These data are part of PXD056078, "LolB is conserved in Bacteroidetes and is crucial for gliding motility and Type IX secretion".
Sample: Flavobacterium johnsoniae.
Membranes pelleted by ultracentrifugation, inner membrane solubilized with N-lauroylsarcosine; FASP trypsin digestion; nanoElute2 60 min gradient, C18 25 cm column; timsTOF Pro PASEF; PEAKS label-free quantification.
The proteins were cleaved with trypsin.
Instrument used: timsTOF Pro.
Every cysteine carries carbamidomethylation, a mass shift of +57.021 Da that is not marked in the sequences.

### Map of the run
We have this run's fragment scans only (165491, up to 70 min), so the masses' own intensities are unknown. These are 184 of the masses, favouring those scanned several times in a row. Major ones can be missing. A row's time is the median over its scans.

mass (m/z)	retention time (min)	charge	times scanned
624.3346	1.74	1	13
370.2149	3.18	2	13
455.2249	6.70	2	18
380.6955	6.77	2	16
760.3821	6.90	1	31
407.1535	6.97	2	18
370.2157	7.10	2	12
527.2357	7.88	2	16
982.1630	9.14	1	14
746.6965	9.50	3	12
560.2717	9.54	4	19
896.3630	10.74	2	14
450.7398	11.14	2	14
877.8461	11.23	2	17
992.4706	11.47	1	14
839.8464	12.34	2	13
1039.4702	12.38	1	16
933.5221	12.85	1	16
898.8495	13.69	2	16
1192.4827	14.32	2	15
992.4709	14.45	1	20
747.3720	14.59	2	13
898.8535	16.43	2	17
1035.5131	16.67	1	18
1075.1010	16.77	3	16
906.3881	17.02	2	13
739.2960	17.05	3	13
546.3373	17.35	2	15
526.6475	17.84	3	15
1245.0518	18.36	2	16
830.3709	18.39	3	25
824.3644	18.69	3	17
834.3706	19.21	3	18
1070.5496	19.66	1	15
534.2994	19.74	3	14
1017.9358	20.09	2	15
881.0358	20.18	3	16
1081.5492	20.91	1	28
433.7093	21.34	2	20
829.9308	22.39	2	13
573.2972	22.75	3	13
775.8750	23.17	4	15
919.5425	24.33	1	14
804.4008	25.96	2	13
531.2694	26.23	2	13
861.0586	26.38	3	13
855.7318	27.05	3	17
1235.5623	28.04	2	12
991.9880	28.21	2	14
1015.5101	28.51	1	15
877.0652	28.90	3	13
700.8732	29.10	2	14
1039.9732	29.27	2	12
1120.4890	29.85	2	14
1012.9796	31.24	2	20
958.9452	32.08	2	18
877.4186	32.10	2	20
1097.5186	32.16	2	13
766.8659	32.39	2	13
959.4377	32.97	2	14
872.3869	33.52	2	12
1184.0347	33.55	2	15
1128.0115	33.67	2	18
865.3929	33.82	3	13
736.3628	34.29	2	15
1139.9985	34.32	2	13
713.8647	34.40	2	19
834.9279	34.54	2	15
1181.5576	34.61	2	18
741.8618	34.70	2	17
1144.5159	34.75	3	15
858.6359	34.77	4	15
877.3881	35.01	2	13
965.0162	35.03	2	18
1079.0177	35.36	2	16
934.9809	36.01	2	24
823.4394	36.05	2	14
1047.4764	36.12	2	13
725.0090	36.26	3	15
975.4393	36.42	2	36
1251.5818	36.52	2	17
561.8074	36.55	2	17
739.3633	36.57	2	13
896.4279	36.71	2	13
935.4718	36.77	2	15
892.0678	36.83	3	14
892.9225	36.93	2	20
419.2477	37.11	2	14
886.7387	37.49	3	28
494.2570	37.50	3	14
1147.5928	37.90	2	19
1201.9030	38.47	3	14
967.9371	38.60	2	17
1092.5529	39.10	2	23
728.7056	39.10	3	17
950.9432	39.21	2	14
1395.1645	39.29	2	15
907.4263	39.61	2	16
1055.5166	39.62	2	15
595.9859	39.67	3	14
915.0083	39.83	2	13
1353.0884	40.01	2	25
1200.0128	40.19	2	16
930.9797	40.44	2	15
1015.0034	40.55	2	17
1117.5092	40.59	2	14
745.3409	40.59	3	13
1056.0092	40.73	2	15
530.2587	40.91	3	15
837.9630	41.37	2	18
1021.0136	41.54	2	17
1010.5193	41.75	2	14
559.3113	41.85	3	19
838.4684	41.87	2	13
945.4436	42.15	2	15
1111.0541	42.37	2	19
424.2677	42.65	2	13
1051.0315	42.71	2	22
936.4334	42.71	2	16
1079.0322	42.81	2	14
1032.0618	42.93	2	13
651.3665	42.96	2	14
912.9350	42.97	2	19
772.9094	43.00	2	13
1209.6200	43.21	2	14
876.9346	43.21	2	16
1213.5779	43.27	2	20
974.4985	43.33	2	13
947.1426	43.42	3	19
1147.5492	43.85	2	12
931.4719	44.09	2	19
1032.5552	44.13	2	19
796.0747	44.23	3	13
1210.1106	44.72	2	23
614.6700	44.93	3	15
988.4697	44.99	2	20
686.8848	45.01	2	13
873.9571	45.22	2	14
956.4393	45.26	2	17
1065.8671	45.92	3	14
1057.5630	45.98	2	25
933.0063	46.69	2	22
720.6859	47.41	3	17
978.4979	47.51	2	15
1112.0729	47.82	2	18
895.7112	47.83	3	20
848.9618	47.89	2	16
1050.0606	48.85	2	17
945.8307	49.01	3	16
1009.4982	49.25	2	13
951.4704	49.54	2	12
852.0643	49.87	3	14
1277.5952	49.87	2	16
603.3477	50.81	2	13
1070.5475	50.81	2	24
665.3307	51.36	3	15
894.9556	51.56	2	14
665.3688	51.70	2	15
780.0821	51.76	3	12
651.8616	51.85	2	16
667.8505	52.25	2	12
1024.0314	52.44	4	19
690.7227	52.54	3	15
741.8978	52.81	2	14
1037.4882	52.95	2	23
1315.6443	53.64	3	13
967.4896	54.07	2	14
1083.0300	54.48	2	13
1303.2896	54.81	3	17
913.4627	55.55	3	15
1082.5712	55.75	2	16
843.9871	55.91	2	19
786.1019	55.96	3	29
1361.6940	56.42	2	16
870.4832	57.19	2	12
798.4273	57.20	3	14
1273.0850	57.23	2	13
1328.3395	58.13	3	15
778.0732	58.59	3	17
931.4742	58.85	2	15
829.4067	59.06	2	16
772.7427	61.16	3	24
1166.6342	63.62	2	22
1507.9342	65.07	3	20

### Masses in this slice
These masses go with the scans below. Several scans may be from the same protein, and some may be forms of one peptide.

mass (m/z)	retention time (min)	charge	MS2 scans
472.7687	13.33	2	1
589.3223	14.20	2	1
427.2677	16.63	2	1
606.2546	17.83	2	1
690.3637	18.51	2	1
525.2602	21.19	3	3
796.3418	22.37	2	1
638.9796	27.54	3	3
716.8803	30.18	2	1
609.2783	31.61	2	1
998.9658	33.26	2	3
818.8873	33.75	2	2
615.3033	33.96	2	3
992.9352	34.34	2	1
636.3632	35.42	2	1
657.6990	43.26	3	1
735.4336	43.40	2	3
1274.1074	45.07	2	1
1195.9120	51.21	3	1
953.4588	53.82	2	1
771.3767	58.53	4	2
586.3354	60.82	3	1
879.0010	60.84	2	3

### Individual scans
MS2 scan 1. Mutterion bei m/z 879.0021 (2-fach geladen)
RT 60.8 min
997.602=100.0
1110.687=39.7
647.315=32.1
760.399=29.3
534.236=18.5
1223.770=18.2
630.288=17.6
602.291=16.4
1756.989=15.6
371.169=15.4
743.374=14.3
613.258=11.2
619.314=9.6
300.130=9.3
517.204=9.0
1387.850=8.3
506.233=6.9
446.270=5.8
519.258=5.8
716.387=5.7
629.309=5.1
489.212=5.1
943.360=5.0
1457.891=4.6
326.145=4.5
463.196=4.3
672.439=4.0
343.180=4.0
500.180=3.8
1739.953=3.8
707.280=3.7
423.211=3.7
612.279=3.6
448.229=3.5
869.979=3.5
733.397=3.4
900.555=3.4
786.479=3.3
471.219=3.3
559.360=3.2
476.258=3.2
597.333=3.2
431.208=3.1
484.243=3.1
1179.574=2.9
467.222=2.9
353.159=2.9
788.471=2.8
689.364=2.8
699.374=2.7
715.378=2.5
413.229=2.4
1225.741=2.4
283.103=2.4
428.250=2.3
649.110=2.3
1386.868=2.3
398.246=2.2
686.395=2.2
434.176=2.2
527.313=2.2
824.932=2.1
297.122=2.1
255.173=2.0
Fragment matches: b3-NH3+ = 283.103; b3+ = 300.130; b4-H2O+ = 353.159; b4+ = 371.169; y4+ = 446.270; a5+ = 506.233; b5-NH3+ = 517.204; b5+ = 534.236; y5+ = 559.360; b6-H2O+ = 629.309; b6-NH3+ = 630.288; b6+ = 647.315; y6+ = 672.439; b7-NH3+ = 743.374; b7+ = 760.399; y8+ = 900.555; y9+ = 997.602; y10+ = 1110.687; y11+ = 1223.770; y13+ = 1457.891; p+ = 1756.989
Sequences that fit:
1. GNQAYIIPLDILGITR, probability 0.98
Source protein: Hypothetical lipoprotein (Fjoh_4720, A5FAP7)

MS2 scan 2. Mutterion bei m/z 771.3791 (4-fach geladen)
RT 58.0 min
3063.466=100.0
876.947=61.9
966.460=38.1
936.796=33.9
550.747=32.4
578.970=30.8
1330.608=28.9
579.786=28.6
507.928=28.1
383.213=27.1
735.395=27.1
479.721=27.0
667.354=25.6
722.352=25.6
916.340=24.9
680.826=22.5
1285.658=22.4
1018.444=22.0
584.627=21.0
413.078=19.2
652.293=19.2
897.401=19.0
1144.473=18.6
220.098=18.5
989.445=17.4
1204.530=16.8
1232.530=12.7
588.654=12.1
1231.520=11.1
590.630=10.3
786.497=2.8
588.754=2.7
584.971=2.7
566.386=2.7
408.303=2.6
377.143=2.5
Fragment matches: -
Sequences that fit: not identified

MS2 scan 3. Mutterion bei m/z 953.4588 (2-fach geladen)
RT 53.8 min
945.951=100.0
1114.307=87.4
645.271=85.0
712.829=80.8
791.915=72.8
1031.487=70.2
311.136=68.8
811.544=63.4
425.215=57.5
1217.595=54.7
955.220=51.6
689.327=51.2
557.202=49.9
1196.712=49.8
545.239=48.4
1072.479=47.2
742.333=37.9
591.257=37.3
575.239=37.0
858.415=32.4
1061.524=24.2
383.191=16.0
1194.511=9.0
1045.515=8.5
Fragment matches: b3-H2O+ = 311.136; b6+ = 689.327; b8-NH3+ = 858.415; y8+ = 1031.487; y10+ = 1217.595
Sequences that fit:
1. NVDNFVSVMLYEANYK, probability 0.60
2. none of these, probability 0.40
Source protein: Hypothetical lipoprotein (Fjoh_0663, A5FM71), if the peptide is right

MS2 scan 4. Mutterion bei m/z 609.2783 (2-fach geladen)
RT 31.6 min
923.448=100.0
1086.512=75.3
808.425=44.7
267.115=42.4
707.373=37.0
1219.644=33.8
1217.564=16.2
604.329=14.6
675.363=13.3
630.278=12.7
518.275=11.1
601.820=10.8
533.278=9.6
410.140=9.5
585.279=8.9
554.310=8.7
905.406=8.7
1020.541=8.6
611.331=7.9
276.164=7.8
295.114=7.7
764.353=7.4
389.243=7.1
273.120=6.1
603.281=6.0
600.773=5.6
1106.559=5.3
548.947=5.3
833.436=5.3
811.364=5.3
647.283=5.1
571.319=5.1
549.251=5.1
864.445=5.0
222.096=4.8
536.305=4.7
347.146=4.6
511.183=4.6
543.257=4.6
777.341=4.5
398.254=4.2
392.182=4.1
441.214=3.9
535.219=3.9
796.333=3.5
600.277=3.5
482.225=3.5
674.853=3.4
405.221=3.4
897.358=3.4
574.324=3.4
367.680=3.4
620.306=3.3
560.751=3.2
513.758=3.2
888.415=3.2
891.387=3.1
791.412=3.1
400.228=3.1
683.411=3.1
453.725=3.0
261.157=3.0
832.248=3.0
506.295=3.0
Fragment matches: a2+ = 267.115; TGN internal = 273.120; b2+ = 295.114; y3+ = 389.243; b3+ = 410.140; b4+ = 511.183; y4+ = 536.305; p-H2O++ = 600.277; p-NH3++ = 600.773; y6+ = 707.373; y7+ = 808.425; y8+ = 923.448; y9+ = 1086.512
Sequences that fit:
1. MYDTGNFLEK, probability 0.99
Source protein: Hypothetical lipoprotein (Fjoh_0663, A5FM71)

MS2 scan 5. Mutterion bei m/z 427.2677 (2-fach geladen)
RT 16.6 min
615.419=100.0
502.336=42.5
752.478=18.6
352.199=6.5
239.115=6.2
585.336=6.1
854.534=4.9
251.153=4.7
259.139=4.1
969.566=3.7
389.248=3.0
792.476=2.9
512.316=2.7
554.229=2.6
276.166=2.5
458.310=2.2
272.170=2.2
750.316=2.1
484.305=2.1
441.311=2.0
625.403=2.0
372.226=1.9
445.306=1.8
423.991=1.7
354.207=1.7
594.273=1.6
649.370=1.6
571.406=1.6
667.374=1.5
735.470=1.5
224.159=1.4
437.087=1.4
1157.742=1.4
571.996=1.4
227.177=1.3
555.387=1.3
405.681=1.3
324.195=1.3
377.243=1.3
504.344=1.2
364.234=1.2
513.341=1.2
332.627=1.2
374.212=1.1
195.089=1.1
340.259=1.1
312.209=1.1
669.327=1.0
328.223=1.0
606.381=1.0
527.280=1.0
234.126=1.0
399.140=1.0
Fragment matches: II internal = 227.177; b2+ = 239.115; y2-NH3+ = 259.139; y2+ = 276.166; IIT internal = 328.223; III internal = 340.259; b3+ = 352.199; HII internal = 364.234; y3-NH3+ = 372.226; y3+ = 389.248; y4+ = 502.336; y5+ = 615.419; y6+ = 752.478
Sequences that fit:
1. THIIITR, probability 0.99
Source protein: Dihydrofolate reductase (SAMN05444388_101473, A0A1M6QVM8)

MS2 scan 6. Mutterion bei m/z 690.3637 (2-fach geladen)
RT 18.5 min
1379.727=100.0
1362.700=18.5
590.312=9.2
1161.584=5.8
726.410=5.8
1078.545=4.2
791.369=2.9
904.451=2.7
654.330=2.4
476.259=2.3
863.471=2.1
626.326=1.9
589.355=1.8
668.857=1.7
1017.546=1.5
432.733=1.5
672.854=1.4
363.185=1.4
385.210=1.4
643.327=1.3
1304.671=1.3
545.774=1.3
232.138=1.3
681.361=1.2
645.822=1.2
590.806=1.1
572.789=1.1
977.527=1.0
Fragment matches: y2+ = 232.138; y3+ = 363.185; b4-H2O+ = 385.210; y4+ = 476.259; y5+ = 589.355; y10++ = 590.312; a6+ = 626.326; b6+ = 654.330; p-H2O++ = 681.361; y6+ = 726.410; b7+ = 791.369; y7+ = 863.471; b8+ = 904.451; y8+ = 977.527; b9+ = 1017.546; y9+ = 1078.545; y10-H2O+ = 1161.584; p+ = 1379.727
Sequences that fit:
1. SLTTNHHIIMGR, probability 0.99
Source protein: Dihydrofolate reductase (SAMN05444388_101473, A0A1M6QVM8)

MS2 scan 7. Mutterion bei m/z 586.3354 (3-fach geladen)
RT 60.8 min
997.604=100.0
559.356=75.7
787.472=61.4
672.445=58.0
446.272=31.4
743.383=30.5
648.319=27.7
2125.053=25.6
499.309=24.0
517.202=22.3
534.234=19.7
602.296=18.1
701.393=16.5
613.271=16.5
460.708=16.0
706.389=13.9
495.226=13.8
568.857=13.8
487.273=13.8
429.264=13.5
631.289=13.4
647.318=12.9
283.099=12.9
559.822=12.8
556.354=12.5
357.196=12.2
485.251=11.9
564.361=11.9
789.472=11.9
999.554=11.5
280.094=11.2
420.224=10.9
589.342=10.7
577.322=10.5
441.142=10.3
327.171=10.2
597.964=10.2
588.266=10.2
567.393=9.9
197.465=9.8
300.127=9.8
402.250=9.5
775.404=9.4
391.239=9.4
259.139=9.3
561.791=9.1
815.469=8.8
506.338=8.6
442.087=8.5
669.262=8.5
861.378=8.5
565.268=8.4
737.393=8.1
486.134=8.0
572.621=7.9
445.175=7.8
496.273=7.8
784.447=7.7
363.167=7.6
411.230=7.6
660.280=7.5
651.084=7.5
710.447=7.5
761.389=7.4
Same neutral mass as scan 1, in a different charge state and at about the same time. Shared peaks include scan 1's b3+, b5+, b6+, y4+, y5+, y6+ and y9+.
Fragment matches: y2-NH3+ = 259.139; b3+ = 300.127; QAY internal = 363.167; y4+ = 446.272; y9++ = 499.309; b5-NH3+ = 517.202; b5+ = 534.234; y5+ = 559.356; b6+ = 647.318; y6+ = 672.445; b7-NH3+ = 743.383; y7+ = 787.472; y9+ = 997.604
Sequences that fit:
1. GNQAYIIPLDILGITR, probability 0.99
Source protein: Hypothetical lipoprotein (Fjoh_4720, A5FAP7)

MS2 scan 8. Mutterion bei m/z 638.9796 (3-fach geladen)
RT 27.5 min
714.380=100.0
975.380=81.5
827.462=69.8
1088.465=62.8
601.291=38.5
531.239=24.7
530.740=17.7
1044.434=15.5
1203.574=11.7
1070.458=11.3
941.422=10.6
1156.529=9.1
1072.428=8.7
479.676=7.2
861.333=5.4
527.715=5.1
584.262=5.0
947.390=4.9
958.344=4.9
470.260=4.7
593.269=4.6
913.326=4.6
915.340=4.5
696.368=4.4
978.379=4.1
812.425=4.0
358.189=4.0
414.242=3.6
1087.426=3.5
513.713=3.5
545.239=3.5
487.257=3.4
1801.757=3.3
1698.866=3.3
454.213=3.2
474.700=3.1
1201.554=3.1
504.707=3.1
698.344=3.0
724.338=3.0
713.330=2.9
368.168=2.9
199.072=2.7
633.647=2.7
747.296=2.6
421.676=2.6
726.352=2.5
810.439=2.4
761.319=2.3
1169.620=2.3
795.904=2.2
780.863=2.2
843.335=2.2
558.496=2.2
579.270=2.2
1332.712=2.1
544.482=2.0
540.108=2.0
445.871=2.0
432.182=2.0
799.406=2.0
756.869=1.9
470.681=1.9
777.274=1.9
Fragment matches: b2-H2O+ = 199.072; y7++ = 414.242; ILNE internal = 470.260; b8-NH3++ = 479.676; y4+ = 487.257; y5-NH3+ = 584.262; y5+ = 601.291; y6-H2O+ = 696.368; y6+ = 714.380; b6+ = 747.296; y13++ = 799.406; y7-NH3+ = 810.439; y7+ = 827.462; b7-H2O+ = 843.335; b7+ = 861.333; a8+ = 947.390; b8-NH3+ = 958.344; b8+ = 975.380; b9-H2O+ = 1070.458; b9+ = 1088.465; b10+ = 1201.554; y14+ = 1698.866
Sequences that fit:
1. TDTEHYNNIILNENPK, probability 0.99
Source protein: Hypothetical lipoprotein (Fjoh_4720, A5FAP7)

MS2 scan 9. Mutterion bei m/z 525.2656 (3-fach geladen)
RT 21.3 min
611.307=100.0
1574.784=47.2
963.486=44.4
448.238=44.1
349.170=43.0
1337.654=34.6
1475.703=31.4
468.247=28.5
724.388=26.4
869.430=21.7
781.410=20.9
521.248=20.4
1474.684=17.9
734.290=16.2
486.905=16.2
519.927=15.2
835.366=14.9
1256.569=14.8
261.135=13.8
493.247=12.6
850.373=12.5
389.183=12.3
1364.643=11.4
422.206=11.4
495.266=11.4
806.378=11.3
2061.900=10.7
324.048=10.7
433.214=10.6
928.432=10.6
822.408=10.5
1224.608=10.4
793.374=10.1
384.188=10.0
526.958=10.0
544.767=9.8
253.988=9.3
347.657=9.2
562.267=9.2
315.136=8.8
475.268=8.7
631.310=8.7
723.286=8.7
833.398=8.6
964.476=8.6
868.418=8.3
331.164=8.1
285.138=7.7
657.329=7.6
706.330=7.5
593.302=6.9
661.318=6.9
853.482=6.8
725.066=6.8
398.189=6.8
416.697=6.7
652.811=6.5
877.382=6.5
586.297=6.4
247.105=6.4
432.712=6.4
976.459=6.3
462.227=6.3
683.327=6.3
Fragment matches: b4++ = 261.135; y3-H2O+ = 331.164; y3+ = 349.170; b8-H2O++ = 416.697; y4+ = 448.238; y5-H2O+ = 593.302; y5+ = 611.307; b6+ = 706.330; y6+ = 724.388; y7+ = 781.410; b7+ = 793.374; b9+ = 963.486; y9-H2O+ = 964.476; y12+ = 1337.654; y13+ = 1474.684
Sequences that fit:
1. VHFHANSGLYVSDK, probability 0.99
Source protein: Hypothetical lipoprotein (Fjoh_4720, A5FAP7)

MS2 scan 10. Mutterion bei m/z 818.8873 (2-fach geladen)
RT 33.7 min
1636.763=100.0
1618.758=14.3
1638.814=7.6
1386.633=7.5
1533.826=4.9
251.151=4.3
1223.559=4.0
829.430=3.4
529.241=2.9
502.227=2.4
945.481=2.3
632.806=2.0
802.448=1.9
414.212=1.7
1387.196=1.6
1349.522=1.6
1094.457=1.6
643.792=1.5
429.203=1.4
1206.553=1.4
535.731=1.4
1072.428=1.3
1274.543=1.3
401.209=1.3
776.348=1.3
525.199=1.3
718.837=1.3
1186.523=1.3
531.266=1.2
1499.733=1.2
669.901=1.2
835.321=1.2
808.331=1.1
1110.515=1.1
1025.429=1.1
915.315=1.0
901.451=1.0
Fragment matches: b2+ = 251.151; b3+ = 414.212; b4+ = 529.241; y7+ = 945.481; b9+ = 1186.523; y9-NH3+ = 1206.553; y9+ = 1223.559; y10+ = 1386.633; y11+ = 1499.733; p+ = 1636.763
Sequences that fit:
1. HLYDYTYETYIR, probability 0.90
Source protein: Dihydrofolate reductase (SAMN05444388_101473, A0A1M6QVM8)

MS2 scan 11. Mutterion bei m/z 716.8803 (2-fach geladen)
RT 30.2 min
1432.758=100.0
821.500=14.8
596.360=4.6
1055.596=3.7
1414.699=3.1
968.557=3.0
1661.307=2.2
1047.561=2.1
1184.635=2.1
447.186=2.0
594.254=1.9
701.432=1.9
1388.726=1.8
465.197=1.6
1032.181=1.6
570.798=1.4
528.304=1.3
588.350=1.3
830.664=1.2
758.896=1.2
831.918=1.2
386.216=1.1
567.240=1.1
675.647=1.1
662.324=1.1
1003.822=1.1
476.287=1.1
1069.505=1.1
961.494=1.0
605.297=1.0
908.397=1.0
Fragment matches: y3+ = 386.216; b4-H2O+ = 447.186; b4+ = 465.197; y9++ = 528.304; b5-H2O+ = 594.254; y5+ = 596.360; y7+ = 821.500; y8+ = 968.557; b9+ = 1047.561; y9+ = 1055.596; y10+ = 1184.635; p+ = 1432.758
Sequences that fit:
1. TFESFPKPLPNR, probability 0.99
Source protein: Dihydrofolate reductase (SAMN05444388_101473, A0A1M6QVM8)

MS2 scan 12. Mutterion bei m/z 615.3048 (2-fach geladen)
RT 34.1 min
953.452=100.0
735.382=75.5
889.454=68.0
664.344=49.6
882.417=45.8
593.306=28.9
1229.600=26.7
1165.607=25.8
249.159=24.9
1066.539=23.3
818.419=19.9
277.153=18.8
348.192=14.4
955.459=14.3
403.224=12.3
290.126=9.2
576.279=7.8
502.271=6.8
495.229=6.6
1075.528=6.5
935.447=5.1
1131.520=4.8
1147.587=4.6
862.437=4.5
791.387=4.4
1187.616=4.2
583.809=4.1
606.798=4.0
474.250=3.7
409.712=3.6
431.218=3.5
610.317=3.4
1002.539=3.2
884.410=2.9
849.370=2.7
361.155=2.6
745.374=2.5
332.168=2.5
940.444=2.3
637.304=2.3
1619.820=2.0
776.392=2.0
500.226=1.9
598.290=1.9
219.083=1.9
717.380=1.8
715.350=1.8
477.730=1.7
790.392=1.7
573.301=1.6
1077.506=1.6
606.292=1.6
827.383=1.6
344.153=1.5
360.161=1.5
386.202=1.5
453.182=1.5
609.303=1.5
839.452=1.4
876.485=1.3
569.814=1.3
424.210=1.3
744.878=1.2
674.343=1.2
Fragment matches: -
Sequences that fit: no confident match

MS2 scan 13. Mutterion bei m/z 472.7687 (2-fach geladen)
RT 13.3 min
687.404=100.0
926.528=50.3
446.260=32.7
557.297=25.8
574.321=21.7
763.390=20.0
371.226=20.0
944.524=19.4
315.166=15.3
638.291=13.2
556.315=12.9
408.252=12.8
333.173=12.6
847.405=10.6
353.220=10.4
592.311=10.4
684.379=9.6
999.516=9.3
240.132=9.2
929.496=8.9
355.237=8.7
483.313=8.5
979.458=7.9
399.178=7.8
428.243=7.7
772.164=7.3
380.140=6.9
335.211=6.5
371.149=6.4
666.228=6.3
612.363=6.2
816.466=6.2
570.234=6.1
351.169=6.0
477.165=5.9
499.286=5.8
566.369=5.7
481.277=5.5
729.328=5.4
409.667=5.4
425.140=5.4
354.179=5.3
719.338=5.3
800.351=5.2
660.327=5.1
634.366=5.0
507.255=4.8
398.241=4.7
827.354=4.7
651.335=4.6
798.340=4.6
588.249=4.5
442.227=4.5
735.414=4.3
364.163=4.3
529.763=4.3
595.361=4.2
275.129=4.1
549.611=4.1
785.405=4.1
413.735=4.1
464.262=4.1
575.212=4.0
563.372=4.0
Fragment matches: b2-H2O+ = 240.132; y3-H2O+ = 315.166; y3+ = 333.173; b3-H2O+ = 353.220; b3+ = 371.226; y7++ = 408.252; y4-H2O+ = 428.243; y4+ = 446.260; p-NH3++ = 464.262; b4-H2O+ = 481.277; b4+ = 499.286; y5-H2O+ = 556.315; y5-NH3+ = 557.297; y5+ = 574.321; b5+ = 612.363; y6+ = 687.404
Sequences that fit:
1. EKIQIEGK, probability 0.90
Source protein: Hypothetical lipoprotein (Fjoh_4720, A5FAP7)

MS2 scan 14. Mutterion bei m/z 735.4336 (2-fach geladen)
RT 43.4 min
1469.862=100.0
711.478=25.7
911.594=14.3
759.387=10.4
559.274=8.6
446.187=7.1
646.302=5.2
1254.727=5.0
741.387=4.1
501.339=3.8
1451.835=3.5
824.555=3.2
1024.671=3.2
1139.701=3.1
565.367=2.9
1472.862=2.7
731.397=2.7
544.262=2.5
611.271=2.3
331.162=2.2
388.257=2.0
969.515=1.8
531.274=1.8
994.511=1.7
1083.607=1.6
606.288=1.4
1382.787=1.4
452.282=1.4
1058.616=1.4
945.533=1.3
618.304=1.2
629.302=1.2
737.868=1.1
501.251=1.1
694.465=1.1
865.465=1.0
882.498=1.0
Fragment matches: b3+ = 331.162; y3+ = 388.257; b4+ = 446.187; y4+ = 501.339; a5+ = 531.274; b5+ = 559.274; PIIQL internal = 565.367; a6+ = 618.304; b6+ = 646.302; y6+ = 711.478; a7+ = 731.397; b7-H2O+ = 741.387; b7+ = 759.387; y7+ = 824.555; y8+ = 911.594; b9+ = 969.515; y9+ = 1024.671; y10+ = 1139.701; y11+ = 1254.727; p+ = 1469.862
Sequences that fit:
1. SKDDISIPIIQLK, probability 0.99
Source protein: Hypothetical lipoprotein (Fjoh_4720, A5FAP7)

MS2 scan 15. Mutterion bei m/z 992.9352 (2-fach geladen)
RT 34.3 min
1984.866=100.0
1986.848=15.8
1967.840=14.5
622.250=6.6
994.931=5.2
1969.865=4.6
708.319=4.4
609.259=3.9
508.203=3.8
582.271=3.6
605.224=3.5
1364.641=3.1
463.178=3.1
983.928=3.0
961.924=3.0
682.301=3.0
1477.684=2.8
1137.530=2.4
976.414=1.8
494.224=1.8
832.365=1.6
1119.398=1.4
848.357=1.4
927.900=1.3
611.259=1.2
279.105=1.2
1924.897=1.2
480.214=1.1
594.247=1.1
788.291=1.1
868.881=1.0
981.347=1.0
Fragment matches: a4+ = 480.214; y4+ = 494.224; b4+ = 508.203; b5-NH3+ = 605.224; y5+ = 609.259; b5+ = 622.250; y6+ = 708.319; b7+ = 848.357; p-H2O++ = 983.928; y10+ = 1137.530; y13+ = 1477.684; p+ = 1984.866
Sequences that fit:
1. QTDYNPEGCIVVDSMEK, probability 0.90
Source protein: Dihydrofolate reductase (SAMN05444388_101473, A0A1M6QVM8)

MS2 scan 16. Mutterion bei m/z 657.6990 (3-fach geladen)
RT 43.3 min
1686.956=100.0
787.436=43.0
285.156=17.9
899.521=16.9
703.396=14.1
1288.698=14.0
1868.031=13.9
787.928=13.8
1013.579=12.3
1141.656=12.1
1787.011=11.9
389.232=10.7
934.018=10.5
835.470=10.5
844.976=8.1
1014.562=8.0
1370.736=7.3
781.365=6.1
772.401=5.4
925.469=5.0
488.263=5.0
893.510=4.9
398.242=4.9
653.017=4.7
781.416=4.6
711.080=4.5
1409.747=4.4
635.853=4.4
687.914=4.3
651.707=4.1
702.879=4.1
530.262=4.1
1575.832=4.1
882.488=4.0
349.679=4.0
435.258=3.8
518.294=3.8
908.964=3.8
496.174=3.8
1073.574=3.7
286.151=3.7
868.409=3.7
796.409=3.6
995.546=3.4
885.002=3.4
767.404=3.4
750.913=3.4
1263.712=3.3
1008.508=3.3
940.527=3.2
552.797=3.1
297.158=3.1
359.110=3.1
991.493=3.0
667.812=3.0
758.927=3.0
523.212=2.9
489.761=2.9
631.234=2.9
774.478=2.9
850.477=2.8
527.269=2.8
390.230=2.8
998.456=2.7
Fragment matches: b3+ = 285.156; y3+ = 389.232; b4+ = 398.242; y11-H2O++ = 635.853; p-H2O+++ = 651.707; y6+ = 703.396; y13++ = 758.927; y14++ = 787.436; y15-NH3++ = 835.470; y8-NH3+ = 882.488; y16-NH3++ = 885.002; y16++ = 893.510; y8+ = 899.521; b9-H2O+ = 940.527; y9-H2O+ = 995.546; y9+ = 1013.579; y10+ = 1141.656; y15+ = 1686.956
Sequences that fit:
1. NAVIGLDFKNPVNTVEIK, probability 0.99
Source protein: Hypothetical lipoprotein (Fjoh_4720, A5FAP7)

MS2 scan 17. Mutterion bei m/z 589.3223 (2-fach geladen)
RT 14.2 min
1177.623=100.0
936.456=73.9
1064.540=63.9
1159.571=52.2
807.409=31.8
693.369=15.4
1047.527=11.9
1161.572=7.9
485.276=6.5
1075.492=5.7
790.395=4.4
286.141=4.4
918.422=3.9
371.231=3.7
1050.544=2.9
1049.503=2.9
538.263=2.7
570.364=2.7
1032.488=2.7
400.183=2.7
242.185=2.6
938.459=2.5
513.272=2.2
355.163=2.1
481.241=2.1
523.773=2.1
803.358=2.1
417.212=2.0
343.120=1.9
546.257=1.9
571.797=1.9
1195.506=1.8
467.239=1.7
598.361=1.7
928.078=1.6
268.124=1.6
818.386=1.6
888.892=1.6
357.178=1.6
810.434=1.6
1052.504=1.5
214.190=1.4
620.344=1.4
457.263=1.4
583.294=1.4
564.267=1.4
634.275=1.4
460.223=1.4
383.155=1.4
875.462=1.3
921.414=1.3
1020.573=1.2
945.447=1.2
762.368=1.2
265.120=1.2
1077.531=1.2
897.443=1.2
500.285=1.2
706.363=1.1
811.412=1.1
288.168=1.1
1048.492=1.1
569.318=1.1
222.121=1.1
Fragment matches: a2+ = 214.190; b2+ = 242.185; ENL internal = 357.178; b3+ = 371.231; y7-NH3++ = 460.223; b4+ = 485.276; y8-H2O++ = 523.773; a5+ = 570.364; b5+ = 598.361; y5+ = 693.369; y6-NH3+ = 790.395; y6+ = 807.409; b7+ = 875.462; y7+ = 936.456; y8-NH3+ = 1047.527; y8+ = 1064.540
Sequences that fit:
1. IKENLYNQR, probability 0.99
Source protein: Predicted acyltransferase (SAMN05444388_102573, A0A1M5JLK8)

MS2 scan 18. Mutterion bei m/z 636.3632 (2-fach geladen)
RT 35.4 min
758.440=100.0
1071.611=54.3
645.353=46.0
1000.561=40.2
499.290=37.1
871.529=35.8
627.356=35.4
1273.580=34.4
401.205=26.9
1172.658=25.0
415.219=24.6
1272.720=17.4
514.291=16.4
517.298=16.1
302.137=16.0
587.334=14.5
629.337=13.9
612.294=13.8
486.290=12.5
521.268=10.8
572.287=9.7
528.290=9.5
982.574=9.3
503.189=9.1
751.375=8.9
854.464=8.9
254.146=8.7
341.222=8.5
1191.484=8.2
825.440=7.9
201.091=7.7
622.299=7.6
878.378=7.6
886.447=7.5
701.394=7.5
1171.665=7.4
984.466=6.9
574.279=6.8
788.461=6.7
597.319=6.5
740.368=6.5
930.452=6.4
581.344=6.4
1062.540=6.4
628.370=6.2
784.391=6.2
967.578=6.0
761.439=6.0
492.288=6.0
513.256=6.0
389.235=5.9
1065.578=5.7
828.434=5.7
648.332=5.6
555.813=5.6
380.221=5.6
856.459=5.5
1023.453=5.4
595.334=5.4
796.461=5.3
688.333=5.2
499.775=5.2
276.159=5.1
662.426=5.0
Fragment matches: b3-H2O+ = 254.146; y2+ = 276.159; TAE internal = 302.137; y3+ = 389.235; b4+ = 401.205; TAEI internal = 415.219; y4-H2O+ = 499.290; b5+ = 514.291; y4+ = 517.298; p-H2O++ = 627.356; y5+ = 645.353; y6+ = 758.440; y7+ = 871.529; y8-H2O+ = 982.574; y8+ = 1000.561; y9+ = 1071.611; y10+ = 1172.658
Sequences that fit:
1. VTAEIIQQIEK, probability 0.99
Source protein: Hydrogenase maturation protease (Fjoh_3909, A5FCZ1)

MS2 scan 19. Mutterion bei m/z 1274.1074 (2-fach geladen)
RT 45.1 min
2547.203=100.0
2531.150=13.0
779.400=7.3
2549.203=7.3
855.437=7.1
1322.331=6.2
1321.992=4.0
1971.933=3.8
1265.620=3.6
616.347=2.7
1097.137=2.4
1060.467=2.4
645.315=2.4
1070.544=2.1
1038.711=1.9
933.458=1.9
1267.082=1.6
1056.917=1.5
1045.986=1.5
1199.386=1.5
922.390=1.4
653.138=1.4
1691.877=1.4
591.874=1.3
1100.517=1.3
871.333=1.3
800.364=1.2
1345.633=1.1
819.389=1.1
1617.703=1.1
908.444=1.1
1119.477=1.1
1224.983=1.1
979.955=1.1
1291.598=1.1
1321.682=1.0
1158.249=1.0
Fragment matches: y5+ = 616.347; y6+ = 779.400; b7+ = 819.389; y8+ = 1070.544; p-NH3++ = 1265.620; b12+ = 1291.598; y17+ = 1971.933; p+ = 2547.203
Sequences that fit:
1. YAEVLNELGNTSDAYQYVDQVR, probability 0.90
Source protein: RagB/SusD domain protein (Fjoh_2021, A5FIB2)

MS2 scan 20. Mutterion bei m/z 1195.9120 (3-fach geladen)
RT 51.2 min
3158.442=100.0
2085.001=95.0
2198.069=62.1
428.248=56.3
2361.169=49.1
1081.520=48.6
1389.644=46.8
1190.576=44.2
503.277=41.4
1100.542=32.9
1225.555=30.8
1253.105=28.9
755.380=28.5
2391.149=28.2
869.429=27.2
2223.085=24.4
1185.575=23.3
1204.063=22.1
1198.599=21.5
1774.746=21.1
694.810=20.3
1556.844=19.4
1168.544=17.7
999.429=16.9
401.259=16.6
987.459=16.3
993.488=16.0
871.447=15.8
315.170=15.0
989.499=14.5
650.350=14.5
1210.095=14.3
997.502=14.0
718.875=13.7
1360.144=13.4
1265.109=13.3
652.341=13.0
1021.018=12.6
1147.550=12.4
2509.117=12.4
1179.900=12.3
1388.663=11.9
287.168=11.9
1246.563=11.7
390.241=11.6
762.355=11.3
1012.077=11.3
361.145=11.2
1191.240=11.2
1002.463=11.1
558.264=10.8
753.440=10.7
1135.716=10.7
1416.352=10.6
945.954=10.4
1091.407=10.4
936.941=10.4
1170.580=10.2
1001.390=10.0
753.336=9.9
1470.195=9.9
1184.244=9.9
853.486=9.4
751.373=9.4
Fragment matches: b5+ = 428.248; y4+ = 503.277; y5+ = 650.350; y12++ = 694.810; y13++ = 751.373; b8+ = 755.380; y6-NH3+ = 762.355; b9+ = 869.429; y9+ = 1081.520; y10+ = 1168.544; y11+ = 1225.555; b20+ = 2085.001; b21+ = 2198.069; b22+ = 2361.169; y28+ = 3158.442
Sequences that fit:
1. LSGAVPETNPLTNAAFNNCIIYGSSTNEFNLEK, probability 0.90
Source protein: Hypothetical lipoprotein (Fjoh_4720, A5FAP7)

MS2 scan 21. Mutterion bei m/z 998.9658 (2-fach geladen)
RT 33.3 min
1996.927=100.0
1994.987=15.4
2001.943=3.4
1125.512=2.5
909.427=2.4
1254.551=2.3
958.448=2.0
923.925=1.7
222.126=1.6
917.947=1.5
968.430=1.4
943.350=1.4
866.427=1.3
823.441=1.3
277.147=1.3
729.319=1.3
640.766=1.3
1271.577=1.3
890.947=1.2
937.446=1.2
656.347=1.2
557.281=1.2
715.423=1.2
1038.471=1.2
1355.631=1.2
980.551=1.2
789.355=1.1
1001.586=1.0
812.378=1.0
Fragment matches: y13-NH3++ = 789.355; y7+ = 909.427; y8+ = 1038.471; y9+ = 1125.512; y10+ = 1254.551
Sequences that fit:
1. SEWQLVESEENFKDEK, probability 0.90
Source protein: Dihydrofolate reductase (SAMN05444388_101473, A0A1M6QVM8)

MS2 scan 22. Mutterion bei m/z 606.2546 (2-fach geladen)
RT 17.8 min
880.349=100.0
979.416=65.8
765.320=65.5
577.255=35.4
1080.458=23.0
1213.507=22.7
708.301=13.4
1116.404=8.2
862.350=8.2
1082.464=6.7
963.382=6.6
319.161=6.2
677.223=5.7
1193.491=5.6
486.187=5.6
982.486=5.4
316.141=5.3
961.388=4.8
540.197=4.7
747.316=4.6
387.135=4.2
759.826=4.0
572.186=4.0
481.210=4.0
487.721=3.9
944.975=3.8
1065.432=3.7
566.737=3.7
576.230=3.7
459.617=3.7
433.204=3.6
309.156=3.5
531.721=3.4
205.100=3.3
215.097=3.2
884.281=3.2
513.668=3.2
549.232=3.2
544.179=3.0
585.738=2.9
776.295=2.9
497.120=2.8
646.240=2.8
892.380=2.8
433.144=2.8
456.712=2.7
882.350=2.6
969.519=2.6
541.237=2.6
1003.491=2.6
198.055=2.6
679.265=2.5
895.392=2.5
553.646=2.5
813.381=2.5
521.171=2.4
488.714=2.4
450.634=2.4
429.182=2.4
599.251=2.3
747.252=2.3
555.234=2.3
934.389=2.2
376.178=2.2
Fragment matches: a2+ = 205.100; y3+ = 319.161; b4-H2O+ = 429.182; y4+ = 433.204; y10-H2O++ = 481.210; y6+ = 577.255; y7+ = 708.301; y8-H2O+ = 747.316; y8+ = 765.320; y9+ = 880.349; y10+ = 979.416; y11+ = 1080.458
Sequences that fit:
1. MTVDGMSGNN(deam)GK, probability 0.95
Source protein: Hypothetical lipoprotein (Fjoh_4720, A5FAP7)

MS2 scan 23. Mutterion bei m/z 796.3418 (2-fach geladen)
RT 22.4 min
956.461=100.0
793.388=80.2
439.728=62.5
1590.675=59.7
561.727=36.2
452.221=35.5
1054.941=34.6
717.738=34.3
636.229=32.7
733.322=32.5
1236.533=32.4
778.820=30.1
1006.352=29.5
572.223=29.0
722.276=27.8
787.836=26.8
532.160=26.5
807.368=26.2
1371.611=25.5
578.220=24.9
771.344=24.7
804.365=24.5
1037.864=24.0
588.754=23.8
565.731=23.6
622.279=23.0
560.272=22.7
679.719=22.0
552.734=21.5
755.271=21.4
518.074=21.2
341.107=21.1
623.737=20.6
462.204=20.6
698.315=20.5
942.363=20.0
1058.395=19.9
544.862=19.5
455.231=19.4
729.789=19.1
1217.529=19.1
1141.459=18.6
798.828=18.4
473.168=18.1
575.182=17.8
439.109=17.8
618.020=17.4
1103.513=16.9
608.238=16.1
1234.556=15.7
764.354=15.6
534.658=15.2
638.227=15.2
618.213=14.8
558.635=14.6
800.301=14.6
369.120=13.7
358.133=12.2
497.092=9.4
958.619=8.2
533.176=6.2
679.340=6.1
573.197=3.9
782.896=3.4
Fragment matches: b3-NH3+ = 341.107; b3+ = 358.133; y3+ = 452.221; b4+ = 473.168; y8++ = 560.272; b5-H2O+ = 618.213; b5+ = 636.229; y5+ = 679.340; p-NH3++ = 787.836; y6+ = 793.388; y7+ = 956.461; y9-NH3+ = 1217.529; y9+ = 1234.556
Sequences that fit:
1. NNEDYYNQVNYR, probability 0.99
Source protein: RagB/SusD domain protein (Fjoh_2021, A5FIB2)

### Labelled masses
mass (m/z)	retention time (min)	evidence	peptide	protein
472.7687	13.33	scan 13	EKIQIEGK	Hypothetical lipoprotein (A5FAP7)
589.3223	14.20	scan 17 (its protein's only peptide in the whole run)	IKENLYNQR	Predicted acyltransferase (A0A1M5JLK8) (rests on one peptide)
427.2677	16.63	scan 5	THIIITR	Dihydrofolate reductase (A0A1M6QVM8)
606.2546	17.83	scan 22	MTVDGMSGNN(deam)GK	Hypothetical lipoprotein (A5FAP7)
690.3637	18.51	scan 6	SLTTNHHIIMGR	Dihydrofolate reductase (A0A1M6QVM8)
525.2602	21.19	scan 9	VHFHANSGLYVSDK	Hypothetical lipoprotein (A5FAP7)
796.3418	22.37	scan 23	NNEDYYNQVNYR	RagB/SusD domain protein (A5FIB2)
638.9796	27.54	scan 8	TDTEHYNNIILNENPK	Hypothetical lipoprotein (A5FAP7)
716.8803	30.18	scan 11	TFESFPKPLPNR	Dihydrofolate reductase (A0A1M6QVM8)
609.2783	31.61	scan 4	MYDTGNFLEK	Hypothetical lipoprotein (A5FM71)
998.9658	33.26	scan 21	SEWQLVESEENFKDEK	Dihydrofolate reductase (A0A1M6QVM8)
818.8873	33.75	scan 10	HLYDYTYETYIR	Dihydrofolate reductase (A0A1M6QVM8)
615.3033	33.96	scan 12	not assigned	-
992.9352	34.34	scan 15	QTDYNPEGCIVVDSMEK	Dihydrofolate reductase (A0A1M6QVM8)
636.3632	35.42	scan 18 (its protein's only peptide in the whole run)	VTAEIIQQIEK	Hydrogenase maturation protease (A5FCZ1) (rests on one peptide)
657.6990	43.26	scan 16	NAVIGLDFKNPVNTVEIK	Hypothetical lipoprotein (A5FAP7)
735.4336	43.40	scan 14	SKDDISIPIIQLK	Hypothetical lipoprotein (A5FAP7)
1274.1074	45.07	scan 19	YAEVLNELGNTSDAYQYVDQVR	RagB/SusD domain protein (A5FIB2)
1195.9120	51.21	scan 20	LSGAVPETNPLTNAAFNNCIIYGSSTNEFNLEK	Hypothetical lipoprotein (A5FAP7)
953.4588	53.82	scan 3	NVDNFVSVMLYEANYK (uncertain)	Hypothetical lipoprotein (A5FM71), if the peptide is right
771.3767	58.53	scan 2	not assigned	-
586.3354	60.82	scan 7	GNQAYIIPLDILGITR	Hypothetical lipoprotein (A5FAP7)
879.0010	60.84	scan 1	GNQAYIIPLDILGITR	Hypothetical lipoprotein (A5FAP7)

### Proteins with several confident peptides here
- Scans 1, 7, 8, 9, 13, 14, 16, 20 and 22: 8 peptides of Hypothetical lipoprotein (Fjoh_4720, A5FAP7). These scans cover residues 61-73, 82-93, 164-171, 219-232, 290-307, 374-406, 435-450 and 471-486 of its 503 residues.
- Scans 5, 6, 10, 11, 15 and 21: 6 peptides of Dihydrofolate reductase (SAMN05444388_101473, A0A1M6QVM8). These scans cover residues 33-44, 46-81 and 132-159 of its 160 residues.
- Scans 19 and 23: 2 peptides of RagB/SusD domain protein (Fjoh_2021, A5FIB2). These scans cover residues 368-379 and 390-411 of its 507 residues.